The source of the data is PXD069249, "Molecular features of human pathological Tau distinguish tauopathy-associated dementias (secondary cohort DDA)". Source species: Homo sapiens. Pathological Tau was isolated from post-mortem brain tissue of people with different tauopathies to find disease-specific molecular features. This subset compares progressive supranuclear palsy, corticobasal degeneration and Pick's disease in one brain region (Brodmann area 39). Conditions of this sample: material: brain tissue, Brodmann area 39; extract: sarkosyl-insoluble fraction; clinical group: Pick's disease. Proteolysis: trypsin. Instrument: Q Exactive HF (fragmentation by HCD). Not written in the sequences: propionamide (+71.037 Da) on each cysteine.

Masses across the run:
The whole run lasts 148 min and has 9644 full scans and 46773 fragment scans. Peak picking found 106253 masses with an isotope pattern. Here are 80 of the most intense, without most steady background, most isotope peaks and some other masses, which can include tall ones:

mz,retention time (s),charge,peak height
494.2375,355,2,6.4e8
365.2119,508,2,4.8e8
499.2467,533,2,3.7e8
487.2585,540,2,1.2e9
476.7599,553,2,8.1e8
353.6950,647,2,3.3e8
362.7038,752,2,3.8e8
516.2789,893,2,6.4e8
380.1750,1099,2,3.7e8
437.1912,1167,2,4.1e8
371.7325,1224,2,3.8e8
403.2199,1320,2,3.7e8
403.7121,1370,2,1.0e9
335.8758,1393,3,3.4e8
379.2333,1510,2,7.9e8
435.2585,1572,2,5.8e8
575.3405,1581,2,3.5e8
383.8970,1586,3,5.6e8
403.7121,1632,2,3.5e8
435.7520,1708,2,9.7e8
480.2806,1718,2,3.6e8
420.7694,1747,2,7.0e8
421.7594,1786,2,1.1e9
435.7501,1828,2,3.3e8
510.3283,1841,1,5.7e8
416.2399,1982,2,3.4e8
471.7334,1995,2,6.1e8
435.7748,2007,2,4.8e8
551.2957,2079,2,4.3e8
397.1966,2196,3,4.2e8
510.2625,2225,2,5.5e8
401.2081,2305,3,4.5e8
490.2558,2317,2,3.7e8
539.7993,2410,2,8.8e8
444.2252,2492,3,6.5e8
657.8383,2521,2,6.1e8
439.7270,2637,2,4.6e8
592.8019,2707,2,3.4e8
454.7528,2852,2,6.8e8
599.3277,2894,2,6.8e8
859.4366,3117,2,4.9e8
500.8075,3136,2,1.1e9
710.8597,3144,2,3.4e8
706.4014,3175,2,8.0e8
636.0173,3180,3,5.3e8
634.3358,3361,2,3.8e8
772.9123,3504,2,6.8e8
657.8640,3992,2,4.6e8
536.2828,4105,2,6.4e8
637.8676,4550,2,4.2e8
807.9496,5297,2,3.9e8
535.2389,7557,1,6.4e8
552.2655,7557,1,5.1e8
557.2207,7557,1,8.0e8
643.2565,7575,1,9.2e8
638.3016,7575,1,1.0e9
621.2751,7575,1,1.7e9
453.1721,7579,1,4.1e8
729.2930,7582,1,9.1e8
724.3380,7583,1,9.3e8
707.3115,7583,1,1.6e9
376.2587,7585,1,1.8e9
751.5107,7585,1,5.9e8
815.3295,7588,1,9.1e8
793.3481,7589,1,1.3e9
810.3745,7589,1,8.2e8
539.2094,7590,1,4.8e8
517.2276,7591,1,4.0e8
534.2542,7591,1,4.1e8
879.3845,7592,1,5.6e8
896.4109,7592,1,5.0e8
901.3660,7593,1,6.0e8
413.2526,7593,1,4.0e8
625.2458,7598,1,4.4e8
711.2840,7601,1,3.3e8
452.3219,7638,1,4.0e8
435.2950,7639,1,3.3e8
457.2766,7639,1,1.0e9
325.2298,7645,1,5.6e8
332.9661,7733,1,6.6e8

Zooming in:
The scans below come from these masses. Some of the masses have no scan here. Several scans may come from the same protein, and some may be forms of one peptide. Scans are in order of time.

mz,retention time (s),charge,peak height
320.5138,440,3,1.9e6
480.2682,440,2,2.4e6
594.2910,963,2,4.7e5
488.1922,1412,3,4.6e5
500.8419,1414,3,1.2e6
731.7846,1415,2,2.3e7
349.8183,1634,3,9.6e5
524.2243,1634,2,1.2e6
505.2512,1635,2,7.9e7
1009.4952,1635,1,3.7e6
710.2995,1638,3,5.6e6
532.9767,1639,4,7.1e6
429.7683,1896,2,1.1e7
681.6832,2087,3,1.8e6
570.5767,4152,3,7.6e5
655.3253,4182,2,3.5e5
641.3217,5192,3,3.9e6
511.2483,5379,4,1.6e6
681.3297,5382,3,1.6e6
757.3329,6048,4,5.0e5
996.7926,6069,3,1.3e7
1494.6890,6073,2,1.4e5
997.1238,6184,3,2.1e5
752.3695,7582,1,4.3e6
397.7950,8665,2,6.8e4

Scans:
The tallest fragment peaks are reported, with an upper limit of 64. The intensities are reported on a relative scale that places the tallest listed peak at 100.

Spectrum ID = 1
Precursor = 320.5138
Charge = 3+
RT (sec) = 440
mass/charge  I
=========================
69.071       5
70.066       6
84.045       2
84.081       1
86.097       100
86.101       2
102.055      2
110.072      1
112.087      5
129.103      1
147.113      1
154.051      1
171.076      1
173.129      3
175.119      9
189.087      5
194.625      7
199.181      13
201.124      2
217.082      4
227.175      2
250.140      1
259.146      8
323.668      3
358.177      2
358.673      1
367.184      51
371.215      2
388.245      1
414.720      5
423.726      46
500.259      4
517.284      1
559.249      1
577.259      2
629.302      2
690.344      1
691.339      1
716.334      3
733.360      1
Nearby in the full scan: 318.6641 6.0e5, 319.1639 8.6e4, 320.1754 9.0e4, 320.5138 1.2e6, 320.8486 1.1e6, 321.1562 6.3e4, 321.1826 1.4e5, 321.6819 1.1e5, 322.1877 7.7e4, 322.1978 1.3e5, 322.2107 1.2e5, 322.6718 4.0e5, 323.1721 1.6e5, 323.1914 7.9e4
Proposed peptide: ILSEEGRR (very high)
From: Voltage-gated potassium channel subunit beta-2 (KCNAB2, Q13303)
Peak labels: 84.045 imm. E-H2O, 86.097 imm. L/I, 102.055 imm. E, 112.087 imm. R-NH3, 173.129 int(LS-CO), 175.119 y1, 189.087 int(SE-CO), 194.625 y3^2, 199.181 a2, 201.124 int(LS), 217.082 int(SE), 227.175 b2, 250.140 y4-H2O^2, 259.146 y4^2, 323.668 y5^2, 358.177 y6-H2O^2, 358.673 y6-NH3^2, 367.184 y6^2, 371.215 y3-NH3, 388.245 y3, 414.720 y7-H2O^2, 423.726 y7^2, 500.259 y4-NH3, 517.284 y4, 716.334 y6-NH3, 733.360 y6

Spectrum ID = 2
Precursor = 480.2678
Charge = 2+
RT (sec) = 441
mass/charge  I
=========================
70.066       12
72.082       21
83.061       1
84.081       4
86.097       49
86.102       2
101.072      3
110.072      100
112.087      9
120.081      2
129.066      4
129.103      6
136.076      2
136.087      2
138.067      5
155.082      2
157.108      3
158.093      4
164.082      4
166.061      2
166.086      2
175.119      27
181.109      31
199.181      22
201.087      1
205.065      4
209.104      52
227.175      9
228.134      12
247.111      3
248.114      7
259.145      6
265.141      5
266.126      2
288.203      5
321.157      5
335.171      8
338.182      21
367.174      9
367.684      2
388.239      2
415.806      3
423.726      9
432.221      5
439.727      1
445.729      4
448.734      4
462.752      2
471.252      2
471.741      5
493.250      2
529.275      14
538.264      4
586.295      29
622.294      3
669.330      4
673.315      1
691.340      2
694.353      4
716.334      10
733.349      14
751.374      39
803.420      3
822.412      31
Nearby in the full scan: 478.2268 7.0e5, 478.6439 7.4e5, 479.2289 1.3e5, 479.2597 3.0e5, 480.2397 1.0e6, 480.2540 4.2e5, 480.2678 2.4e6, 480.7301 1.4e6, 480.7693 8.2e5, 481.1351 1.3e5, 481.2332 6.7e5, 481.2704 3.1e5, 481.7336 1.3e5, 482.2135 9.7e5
Same neutral mass as scan 1, at another charge and at about the same time. Recurring here: scan 1's b2, y1, y3, y4^2, y6 and y7^2.
Proposed peptide: ILSEEGRR (high)
From: Voltage-gated potassium channel subunit beta-2 (KCNAB2, Q13303)
Peak labels: 86.097 imm. L/I, 112.087 imm. R-NH3, 157.108 y1-H2O, 158.093 y1-NH3, 175.119 y1, 199.181 a2, 227.175 b2, 259.145 y4^2, 388.239 y3, 423.726 y7^2, 471.252 precursor-H2O^2, 716.334 y6-NH3, 733.349 y6

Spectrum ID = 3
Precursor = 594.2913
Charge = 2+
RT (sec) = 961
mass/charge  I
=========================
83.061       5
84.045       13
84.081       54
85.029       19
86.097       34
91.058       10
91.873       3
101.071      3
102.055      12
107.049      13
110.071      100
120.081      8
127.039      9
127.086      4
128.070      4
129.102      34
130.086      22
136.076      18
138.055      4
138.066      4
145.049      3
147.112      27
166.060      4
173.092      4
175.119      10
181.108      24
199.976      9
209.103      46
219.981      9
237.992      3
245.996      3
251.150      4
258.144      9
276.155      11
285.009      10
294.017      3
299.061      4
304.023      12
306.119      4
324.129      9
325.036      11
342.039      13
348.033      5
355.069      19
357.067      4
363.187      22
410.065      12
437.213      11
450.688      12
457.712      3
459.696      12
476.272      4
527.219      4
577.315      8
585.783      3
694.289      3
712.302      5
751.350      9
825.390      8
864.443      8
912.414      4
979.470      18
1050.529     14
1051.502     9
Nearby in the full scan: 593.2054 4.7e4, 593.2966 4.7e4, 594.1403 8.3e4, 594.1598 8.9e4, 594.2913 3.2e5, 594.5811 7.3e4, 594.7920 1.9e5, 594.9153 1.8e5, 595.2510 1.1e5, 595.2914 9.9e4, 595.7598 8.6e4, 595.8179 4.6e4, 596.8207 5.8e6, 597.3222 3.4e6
Proposed peptide: HADICTLSEK (very high)
From: Albumin (ALB, P02768)
Peak labels: 84.045 imm. E-H2O, 84.081 imm. K-NH3, 86.097 imm. L/I, 102.055 imm. E, 110.071 imm. H, 129.102 y1-H2O, 130.086 y1-NH3, 147.112 y1, 181.108 a2, 209.103 b2, 258.144 y2-H2O, 276.155 y2, 306.119 b3-H2O, 324.129 b3, 363.187 y3, 437.213 b4, 476.272 y4, 577.315 y5, 585.783 precursor-NH3^2, 694.289 b6-H2O, 712.302 b6, 825.390 b7, 864.443 y7, 912.414 b8, 979.470 y8, 1050.529 y9

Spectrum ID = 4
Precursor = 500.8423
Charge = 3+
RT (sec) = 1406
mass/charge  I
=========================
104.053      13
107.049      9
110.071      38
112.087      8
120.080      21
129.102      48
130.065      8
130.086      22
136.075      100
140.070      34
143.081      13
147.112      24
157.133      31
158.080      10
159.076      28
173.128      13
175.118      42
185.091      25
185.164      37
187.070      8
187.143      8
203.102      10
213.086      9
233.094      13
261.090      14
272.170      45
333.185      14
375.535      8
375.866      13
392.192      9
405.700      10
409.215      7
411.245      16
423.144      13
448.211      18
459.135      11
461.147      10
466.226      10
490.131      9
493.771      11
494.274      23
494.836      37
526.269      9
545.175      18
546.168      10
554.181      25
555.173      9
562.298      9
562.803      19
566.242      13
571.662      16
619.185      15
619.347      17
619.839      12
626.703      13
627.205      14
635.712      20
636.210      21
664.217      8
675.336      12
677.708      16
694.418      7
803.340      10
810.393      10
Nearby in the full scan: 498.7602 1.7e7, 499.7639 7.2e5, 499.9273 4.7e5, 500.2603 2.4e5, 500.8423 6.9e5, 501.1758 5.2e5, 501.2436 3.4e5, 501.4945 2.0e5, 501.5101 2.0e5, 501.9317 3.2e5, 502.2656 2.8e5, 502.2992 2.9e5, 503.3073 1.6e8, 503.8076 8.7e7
Proposed peptide: ETYGEMADCCAK plus a calcium ion in place of two protons (+37.947 Da), site not determined (high)
From: Albumin (ALB, P02768)
Peak labels: 104.053 imm. M, 129.102 y1-H2O, 130.086 y1-NH3, 136.075 imm. Y, 147.112 y1, 203.102 a2, 213.086 b2-H2O, 392.192 y3, 461.147 y7^2, 494.836 precursor-H2O^3, 545.175 y9-H2O^2, 554.181 y9^2, 566.242 y4, 626.703 y10-H2O^2, 627.205 y10-NH3^2, 635.712 y10^2, 636.210 y10^2+i

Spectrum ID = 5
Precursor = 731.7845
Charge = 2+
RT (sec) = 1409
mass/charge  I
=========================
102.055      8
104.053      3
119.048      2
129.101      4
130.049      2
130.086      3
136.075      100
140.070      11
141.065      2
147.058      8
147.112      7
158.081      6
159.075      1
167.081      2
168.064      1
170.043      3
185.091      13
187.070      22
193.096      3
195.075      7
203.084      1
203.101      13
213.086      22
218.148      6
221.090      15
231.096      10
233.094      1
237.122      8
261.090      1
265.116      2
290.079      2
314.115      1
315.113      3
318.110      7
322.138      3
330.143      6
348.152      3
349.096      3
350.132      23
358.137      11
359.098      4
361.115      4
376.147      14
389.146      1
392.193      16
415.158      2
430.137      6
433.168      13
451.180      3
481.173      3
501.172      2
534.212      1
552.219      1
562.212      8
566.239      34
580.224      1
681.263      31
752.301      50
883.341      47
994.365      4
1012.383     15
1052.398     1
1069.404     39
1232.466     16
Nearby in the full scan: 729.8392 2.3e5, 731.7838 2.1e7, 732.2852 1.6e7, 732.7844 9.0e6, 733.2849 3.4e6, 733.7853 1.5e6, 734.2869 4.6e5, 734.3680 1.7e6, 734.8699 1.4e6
Against scan 4, the neutral mass is about 37.95 Da lighter. Recurring here: scan 4's y1, y3 and y4.
Proposed peptide: ETYGEMADCCAK (very high)
From: Albumin (ALB, P02768)
Peak labels: 102.055 a1, 104.053 imm. M, 129.101 y1-H2O, 130.086 y1-NH3, 136.075 imm. Y, 147.112 y1, 159.075 int(GE-CO), 187.070 int(GE), 193.096 int(YG-CO), 203.084 int(MA), 203.101 a2, 213.086 b2-H2O, 218.148 y2, 221.090 int(YG), 231.096 b2, 233.094 int(EM-CO), 237.122 int(TY-CO), 261.090 int(EM), 265.116 int(TY), 290.079 int(DC), 318.110 int(GEM), 322.138 int(TYG), 349.096 int(CC), 350.132 int(YGE), 361.115 int(ADC), 376.147 b3-H2O, 389.146 int(GEMA), 392.193 y3, 433.168 b4-H2O, 451.180 b4, 481.173 int(YGEM), 562.212 b5-H2O, 566.239 y4, 580.224 b5, 681.263 y5, 752.301 y6, 883.341 y7, 994.365 y8-H2O, 1012.383 y8, 1069.404 y9, 1232.466 y10

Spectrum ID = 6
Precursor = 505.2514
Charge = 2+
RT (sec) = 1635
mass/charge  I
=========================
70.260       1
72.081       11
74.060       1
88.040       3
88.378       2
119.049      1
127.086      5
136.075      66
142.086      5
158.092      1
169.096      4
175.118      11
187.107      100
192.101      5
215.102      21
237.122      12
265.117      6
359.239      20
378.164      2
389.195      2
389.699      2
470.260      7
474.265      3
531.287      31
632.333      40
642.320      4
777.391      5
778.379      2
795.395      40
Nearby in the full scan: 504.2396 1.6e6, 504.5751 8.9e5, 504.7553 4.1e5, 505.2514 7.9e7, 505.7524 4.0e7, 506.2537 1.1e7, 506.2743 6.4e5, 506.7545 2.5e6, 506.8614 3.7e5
Proposed peptide: DVYTGDALR (very high)
From: Proteasome subunit beta type-1 (PSMB1, P20618)
Peak labels: 72.081 imm. V, 74.060 imm. T, 88.040 a1, 136.075 imm. Y, 158.092 y1-NH3, 175.118 y1, 187.107 a2, 215.102 b2, 237.122 int(YT-CO), 265.117 int(YT), 359.239 y3, 378.164 b3, 389.195 y7-H2O^2, 389.699 y7-H2O^2+i, 474.265 y4, 531.287 y5, 632.333 y6, 777.391 y7-H2O, 795.395 y7

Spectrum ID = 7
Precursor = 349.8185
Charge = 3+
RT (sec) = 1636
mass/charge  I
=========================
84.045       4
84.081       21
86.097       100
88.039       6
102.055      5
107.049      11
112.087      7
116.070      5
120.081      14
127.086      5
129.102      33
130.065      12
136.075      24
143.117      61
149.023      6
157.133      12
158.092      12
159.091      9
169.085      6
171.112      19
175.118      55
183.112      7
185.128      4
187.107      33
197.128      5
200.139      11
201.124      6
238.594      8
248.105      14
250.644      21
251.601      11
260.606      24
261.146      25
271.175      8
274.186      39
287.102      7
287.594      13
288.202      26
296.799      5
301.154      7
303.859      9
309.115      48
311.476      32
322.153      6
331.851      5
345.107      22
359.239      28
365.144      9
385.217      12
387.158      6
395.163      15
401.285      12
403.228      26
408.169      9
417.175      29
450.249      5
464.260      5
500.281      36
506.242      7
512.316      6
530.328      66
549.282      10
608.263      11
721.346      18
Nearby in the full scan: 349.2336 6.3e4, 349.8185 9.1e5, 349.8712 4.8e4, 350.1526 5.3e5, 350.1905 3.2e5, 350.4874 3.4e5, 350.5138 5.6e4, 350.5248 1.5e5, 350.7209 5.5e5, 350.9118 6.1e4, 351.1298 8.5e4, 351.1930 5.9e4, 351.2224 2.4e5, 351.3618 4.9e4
Proposed peptide: DVYTGDALR with a calcium ion in place of two protons (+37.947 Da) (unlocalised) (high)
From: Proteasome subunit beta type-1 (PSMB1, P20618)
Peak labels: 86.097 imm. L/I, 88.039 a1, 112.087 imm. R-NH3, 136.075 imm. Y, 158.092 y1-NH3, 175.118 y1, 187.107 a2, 271.175 y2-NH3, 288.202 y2, 311.476 y8^3, 359.239 y3, 408.169 y7-H2O^2, 417.175 y7^2

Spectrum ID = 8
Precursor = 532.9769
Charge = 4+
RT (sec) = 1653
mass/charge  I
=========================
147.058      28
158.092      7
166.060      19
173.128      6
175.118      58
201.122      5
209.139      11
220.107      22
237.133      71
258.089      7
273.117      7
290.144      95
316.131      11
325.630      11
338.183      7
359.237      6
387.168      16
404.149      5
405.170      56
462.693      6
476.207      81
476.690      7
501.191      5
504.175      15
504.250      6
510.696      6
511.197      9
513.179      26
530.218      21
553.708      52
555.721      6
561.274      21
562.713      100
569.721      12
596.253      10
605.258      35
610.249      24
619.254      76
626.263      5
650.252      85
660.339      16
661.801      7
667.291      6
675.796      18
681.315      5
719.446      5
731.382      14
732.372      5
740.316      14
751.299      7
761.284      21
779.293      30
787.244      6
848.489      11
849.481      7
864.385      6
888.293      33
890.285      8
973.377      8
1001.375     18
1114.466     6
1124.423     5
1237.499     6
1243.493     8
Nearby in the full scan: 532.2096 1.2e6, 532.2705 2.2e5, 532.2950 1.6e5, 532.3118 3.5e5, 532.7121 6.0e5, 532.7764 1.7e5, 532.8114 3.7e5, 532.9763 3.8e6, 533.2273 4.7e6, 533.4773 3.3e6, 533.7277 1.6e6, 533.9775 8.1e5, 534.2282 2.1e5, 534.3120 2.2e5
Proposed peptide: VHTECCHGDLLECADDR (very high)
From: Albumin (ALB, P02768)
Peak labels: 158.092 y1-NH3, 175.118 y1, 209.139 a2, 237.133 b2, 273.117 y2-NH3, 290.144 y2, 325.630 y5^2, 338.183 b3, 405.170 y3, 476.207 y4, 476.690 b7^2, 553.708 b9-H2O^2, 562.713 b9^2, 610.249 b10-H2O^2, 619.254 b10^2, 650.252 y5, 675.796 b11^2, 740.316 b12^2, 761.284 y6-H2O, 779.293 y6, 1124.423 b9, 1237.499 b10

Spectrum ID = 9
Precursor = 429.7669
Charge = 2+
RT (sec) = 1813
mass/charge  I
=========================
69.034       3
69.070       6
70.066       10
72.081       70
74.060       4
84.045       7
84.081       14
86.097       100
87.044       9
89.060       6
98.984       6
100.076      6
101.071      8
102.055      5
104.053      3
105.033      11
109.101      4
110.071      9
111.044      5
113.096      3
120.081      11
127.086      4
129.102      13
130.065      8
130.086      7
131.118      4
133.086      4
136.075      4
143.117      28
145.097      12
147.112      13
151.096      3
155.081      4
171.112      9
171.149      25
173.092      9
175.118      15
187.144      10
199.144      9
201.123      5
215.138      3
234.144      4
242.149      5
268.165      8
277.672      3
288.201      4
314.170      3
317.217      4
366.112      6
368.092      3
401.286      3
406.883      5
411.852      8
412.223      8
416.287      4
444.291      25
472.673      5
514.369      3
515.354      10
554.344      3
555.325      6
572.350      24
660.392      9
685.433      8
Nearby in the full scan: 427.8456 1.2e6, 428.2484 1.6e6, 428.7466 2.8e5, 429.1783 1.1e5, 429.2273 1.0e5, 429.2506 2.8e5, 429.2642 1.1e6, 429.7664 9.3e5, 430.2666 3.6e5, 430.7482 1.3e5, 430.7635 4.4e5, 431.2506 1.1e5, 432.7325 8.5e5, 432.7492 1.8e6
Proposed peptide: ATIQGVLR with an M+1 precursor (high)
From: AP-2 complex subunit alpha-1 (AP2A1, O95782)
Peak labels: 72.081 imm. V, 74.060 imm. T, 84.045 imm. Q-NH3, 86.097 imm. L/I, 101.071 imm. Q, 145.097 a2, 155.081 b2-H2O, 173.092 b2, 175.118 y1, 187.144 int(TI-CO), 215.138 int(TI), 242.149 int(IQ), 268.165 b3-H2O, 288.201 y2, 444.291 y4, 555.325 y5-NH3, 572.350 y5, 685.433 y6

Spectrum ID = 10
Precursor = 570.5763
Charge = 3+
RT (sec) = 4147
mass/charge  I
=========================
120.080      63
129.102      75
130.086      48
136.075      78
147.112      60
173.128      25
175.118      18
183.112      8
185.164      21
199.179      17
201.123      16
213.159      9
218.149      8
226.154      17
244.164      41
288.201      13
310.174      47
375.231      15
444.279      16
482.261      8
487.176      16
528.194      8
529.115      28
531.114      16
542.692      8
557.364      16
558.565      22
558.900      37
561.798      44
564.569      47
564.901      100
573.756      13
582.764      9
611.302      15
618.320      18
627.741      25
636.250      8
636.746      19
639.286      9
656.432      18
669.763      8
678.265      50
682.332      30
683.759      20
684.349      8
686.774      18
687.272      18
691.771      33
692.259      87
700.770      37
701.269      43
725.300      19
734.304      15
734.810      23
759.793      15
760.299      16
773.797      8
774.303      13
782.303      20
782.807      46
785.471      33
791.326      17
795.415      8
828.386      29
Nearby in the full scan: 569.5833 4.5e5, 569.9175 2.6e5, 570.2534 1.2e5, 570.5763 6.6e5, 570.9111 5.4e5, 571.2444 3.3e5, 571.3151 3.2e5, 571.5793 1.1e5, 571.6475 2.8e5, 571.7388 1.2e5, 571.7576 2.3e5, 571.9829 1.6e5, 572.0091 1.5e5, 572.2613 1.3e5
Proposed peptide: QNCELFEQLGEYK, carrying a calcium ion in place of two protons (+37.947 Da) at an undetermined site (low)
From: Albumin (ALB, P02768), if the peptide is right
Peak labels: 120.080 imm. F, 129.102 y1-H2O, 130.086 y1-NH3, 136.075 imm. Y, 147.112 y1, 310.174 y2, 564.569 precursor-H2O^3, 564.901 precursor-NH3^3, 573.756 y9-H2O^2, 582.764 y9^2, 725.300 y11-H2O^2, 734.304 y11^2, 734.810 y11^2+i, 782.807 y12-NH3^2, 791.326 y12^2

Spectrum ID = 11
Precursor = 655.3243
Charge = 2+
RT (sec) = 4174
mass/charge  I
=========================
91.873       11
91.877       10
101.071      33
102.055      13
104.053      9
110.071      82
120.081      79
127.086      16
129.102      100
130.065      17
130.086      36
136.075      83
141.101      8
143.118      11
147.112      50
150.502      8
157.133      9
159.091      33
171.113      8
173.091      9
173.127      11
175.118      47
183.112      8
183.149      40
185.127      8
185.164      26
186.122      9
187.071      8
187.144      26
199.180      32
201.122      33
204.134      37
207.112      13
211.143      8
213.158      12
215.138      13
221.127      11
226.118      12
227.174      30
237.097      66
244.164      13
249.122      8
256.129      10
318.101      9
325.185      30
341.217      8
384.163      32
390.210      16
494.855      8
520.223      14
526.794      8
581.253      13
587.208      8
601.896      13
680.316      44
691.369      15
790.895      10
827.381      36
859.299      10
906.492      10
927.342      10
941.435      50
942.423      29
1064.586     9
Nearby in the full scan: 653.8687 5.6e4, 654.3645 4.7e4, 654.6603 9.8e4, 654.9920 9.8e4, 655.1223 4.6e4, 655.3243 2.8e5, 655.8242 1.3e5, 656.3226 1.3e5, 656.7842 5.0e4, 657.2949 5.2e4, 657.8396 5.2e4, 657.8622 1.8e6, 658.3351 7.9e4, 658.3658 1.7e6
Proposed peptide: TGPLNFVTCMR (very high)
From: Ester hydrolase C11orf54 (C11orf54, Q9H0W9)
Peak labels: 104.053 imm. M, 120.081 imm. F, 175.118 y1, 256.129 b3, 581.253 y4, 680.316 y5, 827.381 y6, 941.435 y7

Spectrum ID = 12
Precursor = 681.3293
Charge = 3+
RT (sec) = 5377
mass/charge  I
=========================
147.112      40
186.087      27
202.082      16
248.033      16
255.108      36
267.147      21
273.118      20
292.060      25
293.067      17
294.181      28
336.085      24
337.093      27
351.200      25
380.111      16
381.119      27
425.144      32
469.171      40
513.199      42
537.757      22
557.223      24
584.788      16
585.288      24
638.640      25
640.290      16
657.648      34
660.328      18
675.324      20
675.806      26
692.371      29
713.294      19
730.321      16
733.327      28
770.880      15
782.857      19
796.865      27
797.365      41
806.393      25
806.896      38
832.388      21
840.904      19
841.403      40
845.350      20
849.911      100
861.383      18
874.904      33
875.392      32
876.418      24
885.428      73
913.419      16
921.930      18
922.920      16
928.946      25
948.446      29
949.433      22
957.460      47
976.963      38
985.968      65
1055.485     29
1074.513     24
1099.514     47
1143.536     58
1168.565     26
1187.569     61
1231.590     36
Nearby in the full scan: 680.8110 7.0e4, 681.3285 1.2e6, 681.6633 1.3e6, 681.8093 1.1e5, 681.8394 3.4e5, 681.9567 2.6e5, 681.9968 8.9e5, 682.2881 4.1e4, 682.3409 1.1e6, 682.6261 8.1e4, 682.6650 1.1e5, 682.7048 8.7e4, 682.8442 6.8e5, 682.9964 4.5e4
Proposed peptide: AGGSASAMLQPLLDNQVGFK and a calcium ion in place of two protons (+37.947 Da), position not fixed by the fragments (high)
From: Proteasome subunit beta type-1 (PSMB1, P20618)
Peak labels: 147.112 y1, 186.087 b3, 202.082 int(GGS), 255.108 b4-H2O, 273.118 b4, 294.181 y2, 351.200 y3, 584.788 y10^2, 638.640 y18^3, 657.648 y19^3, 675.324 precursor-H2O^3, 692.371 y6, 770.880 y13^2, 806.393 y14^2, 806.896 y14^2+i, 840.904 y15-H2O^2, 841.403 y15-NH3^2, 845.350 y7, 849.911 y15^2, 876.418 y16-H2O^2, 885.428 y16^2, 928.946 y17^2, 948.446 y18-H2O^2, 957.460 y18^2, 976.963 y19-H2O^2, 985.968 y19^2, 1168.565 y10

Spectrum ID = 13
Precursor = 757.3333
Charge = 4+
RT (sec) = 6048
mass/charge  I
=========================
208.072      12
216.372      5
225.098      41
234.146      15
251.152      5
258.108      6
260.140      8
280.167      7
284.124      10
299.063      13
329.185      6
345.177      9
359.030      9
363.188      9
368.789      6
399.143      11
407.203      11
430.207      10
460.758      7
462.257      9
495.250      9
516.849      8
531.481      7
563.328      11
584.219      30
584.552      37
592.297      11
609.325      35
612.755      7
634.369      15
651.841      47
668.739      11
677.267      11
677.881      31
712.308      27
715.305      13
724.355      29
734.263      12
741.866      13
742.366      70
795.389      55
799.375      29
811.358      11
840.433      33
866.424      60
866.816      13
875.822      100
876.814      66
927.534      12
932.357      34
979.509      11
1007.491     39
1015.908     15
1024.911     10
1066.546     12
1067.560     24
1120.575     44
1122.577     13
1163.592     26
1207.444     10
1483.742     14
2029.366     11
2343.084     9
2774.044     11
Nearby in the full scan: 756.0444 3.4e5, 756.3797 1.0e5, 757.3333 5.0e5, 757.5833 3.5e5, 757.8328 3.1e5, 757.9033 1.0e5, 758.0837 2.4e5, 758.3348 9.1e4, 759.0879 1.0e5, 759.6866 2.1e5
Proposed peptide: SHCIAEVENDEMPADLPSLAADFVESK, carrying a calcium ion in place of two protons (+37.947 Da) at an undetermined site (high)
From: Albumin (ALB, P02768)
Peak labels: 225.098 b2, 234.146 y2, 258.108 int(AAD), 284.124 int(PAD), 345.177 y3-H2O, 363.188 y3, 399.143 b3, 462.257 y4, 592.297 y5-NH3, 609.325 y5, 668.739 b11^2, 712.308 b6, 724.355 y6, 734.263 b12^2, 795.389 y7, 866.424 y8, 866.816 b15-H2O^2, 875.822 b15^2, 932.357 b16^2, 979.509 y9, 1066.546 y10, 1163.592 y11, 1207.444 b10

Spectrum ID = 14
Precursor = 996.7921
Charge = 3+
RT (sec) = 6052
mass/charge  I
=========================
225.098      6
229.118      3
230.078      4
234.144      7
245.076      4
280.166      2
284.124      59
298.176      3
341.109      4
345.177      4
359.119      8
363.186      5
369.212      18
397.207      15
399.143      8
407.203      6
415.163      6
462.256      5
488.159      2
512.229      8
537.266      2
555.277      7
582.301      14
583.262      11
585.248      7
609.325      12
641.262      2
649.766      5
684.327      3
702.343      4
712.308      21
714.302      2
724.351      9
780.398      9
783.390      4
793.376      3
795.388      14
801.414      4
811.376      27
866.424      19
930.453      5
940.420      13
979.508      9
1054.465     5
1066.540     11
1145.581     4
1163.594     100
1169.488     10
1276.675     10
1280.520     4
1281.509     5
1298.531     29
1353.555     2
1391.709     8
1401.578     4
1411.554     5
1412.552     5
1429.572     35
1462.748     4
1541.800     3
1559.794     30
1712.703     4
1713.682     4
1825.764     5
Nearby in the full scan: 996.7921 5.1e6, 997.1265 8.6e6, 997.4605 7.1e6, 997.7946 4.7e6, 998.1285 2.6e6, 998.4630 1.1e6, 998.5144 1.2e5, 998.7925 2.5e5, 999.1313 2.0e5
Compared with scan 13, the neutral mass is about 37.95 Da lighter. The peaks in common include that scan's y4, y5, y6, y7, y8, y9, y10 and y11. Moved by the same mass, divided by the ion's charge: scan 13's b10 to 1169.488, b11^2 to 649.766.
Proposed peptide: SHCIAEVENDEMPADLPSLAADFVESK (very high)
From: Albumin (ALB, P02768)
Peak labels: 225.098 b2, 229.118 int(EV), 230.078 int(ND), 234.144 y2, 245.076 int(DE), 280.166 int(LPS-H2O), 284.124 int(PAD), 298.176 int(LPS), 341.109 int(END-H2O), 345.177 y3-H2O, 359.119 int(END), 363.186 y3, 369.212 int(PSLA), 397.207 int(PADL), 399.143 b3, 415.163 int(MPAD), 462.256 y4, 488.159 int(ENDE), 512.229 b4, 555.277 int(PSLAAD), 582.301 y11^2, 583.262 b5, 585.248 b10^2, 609.325 y5, 641.262 b11-NH3^2, 649.766 b11^2, 712.308 b6, 724.351 y6, 780.398 y15^2, 795.388 y7, 811.376 b7, 866.424 y8, 940.420 b8, 979.508 y9, 1054.465 b9, 1066.540 y10, 1145.581 y11-H2O, 1163.594 y11, 1169.488 b10, 1276.675 y12, 1280.520 b11-H2O, 1281.509 b11-NH3, 1298.531 b11, 1391.709 y13, 1401.578 a12, 1411.554 b12-H2O, 1412.552 b12-NH3, 1429.572 b12, 1462.748 y14, 1559.794 y15, 1712.703 b15, 1825.764 b16

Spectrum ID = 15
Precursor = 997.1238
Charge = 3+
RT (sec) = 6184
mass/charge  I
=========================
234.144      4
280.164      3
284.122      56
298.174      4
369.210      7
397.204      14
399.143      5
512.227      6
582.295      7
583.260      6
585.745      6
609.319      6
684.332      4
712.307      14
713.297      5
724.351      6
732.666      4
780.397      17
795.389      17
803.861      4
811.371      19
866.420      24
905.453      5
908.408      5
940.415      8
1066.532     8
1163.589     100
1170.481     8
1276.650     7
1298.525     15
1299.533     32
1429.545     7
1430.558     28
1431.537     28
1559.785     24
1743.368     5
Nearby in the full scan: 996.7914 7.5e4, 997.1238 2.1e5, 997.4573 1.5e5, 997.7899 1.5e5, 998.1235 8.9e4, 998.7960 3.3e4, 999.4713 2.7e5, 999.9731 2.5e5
Proposed peptide: SHCIAEVENDEMPADLPSLAADFVESK with an M+1 precursor (high); alternatively SHCIAEVEN[+0.9840]DEMPADLPSLAADFVESK (very low)
Deamidation and a 13C precursor both add about 1 Da.
From: Albumin (ALB, P02768)
Peak labels, assuming the first: 234.144 y2, 280.164 int(LPS-H2O), 284.122 int(PAD), 298.174 int(LPS), 369.210 int(PSLA), 397.204 int(PADL), 399.143 b3, 512.227 b4, 582.295 y11^2, 583.260 b5, 609.319 y5, 712.307 b6, 724.351 y6, 780.397 y15^2, 795.389 y7, 811.371 b7, 866.420 y8, 940.415 b8, 1066.532 y10, 1163.589 y11, 1298.525 b11, 1299.533 b11+i, 1559.785 y15

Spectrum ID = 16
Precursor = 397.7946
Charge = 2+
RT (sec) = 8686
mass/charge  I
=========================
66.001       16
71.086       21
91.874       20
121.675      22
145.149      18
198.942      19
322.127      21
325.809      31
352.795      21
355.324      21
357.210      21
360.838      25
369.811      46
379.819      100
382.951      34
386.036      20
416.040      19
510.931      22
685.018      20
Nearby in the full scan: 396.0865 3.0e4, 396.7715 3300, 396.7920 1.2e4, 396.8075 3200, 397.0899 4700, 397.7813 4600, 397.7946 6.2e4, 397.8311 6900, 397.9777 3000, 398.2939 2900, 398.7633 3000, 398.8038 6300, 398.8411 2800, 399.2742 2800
Proposed peptide: none found

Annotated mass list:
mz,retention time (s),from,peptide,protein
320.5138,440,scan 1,ILSEEGRR,KCNAB2
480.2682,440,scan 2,ILSEEGRR,KCNAB2
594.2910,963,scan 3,HADICTLSEK,ALB
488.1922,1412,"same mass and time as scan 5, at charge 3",ETYGEMADCCAK,ALB
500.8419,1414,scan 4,ETYGEMADCCAK with a calcium ion in place of two protons (+37.947 Da) (unlocalised),ALB
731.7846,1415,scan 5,ETYGEMADCCAK,ALB
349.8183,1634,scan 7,"DVYTGDALR, carrying a calcium ion in place of two protons (+37.947 Da) at an undetermined site",PSMB1
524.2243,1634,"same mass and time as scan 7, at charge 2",DVYTGDALR with a calcium ion in place of two protons (+37.947 Da); the site is not settled,PSMB1
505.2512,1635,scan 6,DVYTGDALR,PSMB1
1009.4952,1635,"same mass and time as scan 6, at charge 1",DVYTGDALR,PSMB1
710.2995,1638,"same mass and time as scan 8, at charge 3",VHTECCHGDLLECADDR,ALB
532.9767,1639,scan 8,VHTECCHGDLLECADDR,ALB
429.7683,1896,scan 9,ATIQGVLR with an M+1 precursor,AP2A1
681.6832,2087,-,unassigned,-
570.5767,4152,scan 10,"QNCELFEQLGEYK and a calcium ion in place of two protons (+37.947 Da), position not fixed by the fragments (only a guess)","ALB, if the peptide is right"
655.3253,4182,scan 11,TGPLNFVTCMR,C11orf54
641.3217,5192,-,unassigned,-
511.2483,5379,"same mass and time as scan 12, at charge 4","AGGSASAMLQPLLDNQVGFK plus a calcium ion in place of two protons (+37.947 Da), site not determined",PSMB1
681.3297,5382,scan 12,AGGSASAMLQPLLDNQVGFK with a calcium ion in place of two protons (+37.947 Da); the site is not settled,PSMB1
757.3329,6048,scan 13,SHCIAEVENDEMPADLPSLAADFVESK with a calcium ion in place of two protons (+37.947 Da); the site is not settled,ALB
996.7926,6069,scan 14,SHCIAEVENDEMPADLPSLAADFVESK,ALB
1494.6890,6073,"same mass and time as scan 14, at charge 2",SHCIAEVENDEMPADLPSLAADFVESK,ALB
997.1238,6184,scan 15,SHCIAEVENDEMPADLPSLAADFVESK with an M+1 precursor,ALB
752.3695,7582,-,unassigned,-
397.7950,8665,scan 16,unassigned,-

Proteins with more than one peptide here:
- Scans 3, 4, 5, 8, 13, 14 and 15: 4 peptides of Albumin (ALB, P02768). These scans cover residues 106-117, 265-281, 311-337 and 534-543 of its 609 residues. Scan 10 may belong here too.
- Scans 6, 7 and 12: 2 peptides of Proteasome subunit beta type-1 (PSMB1, P20618). These scans cover residues 165-184 and 214-222 of its 241 residues.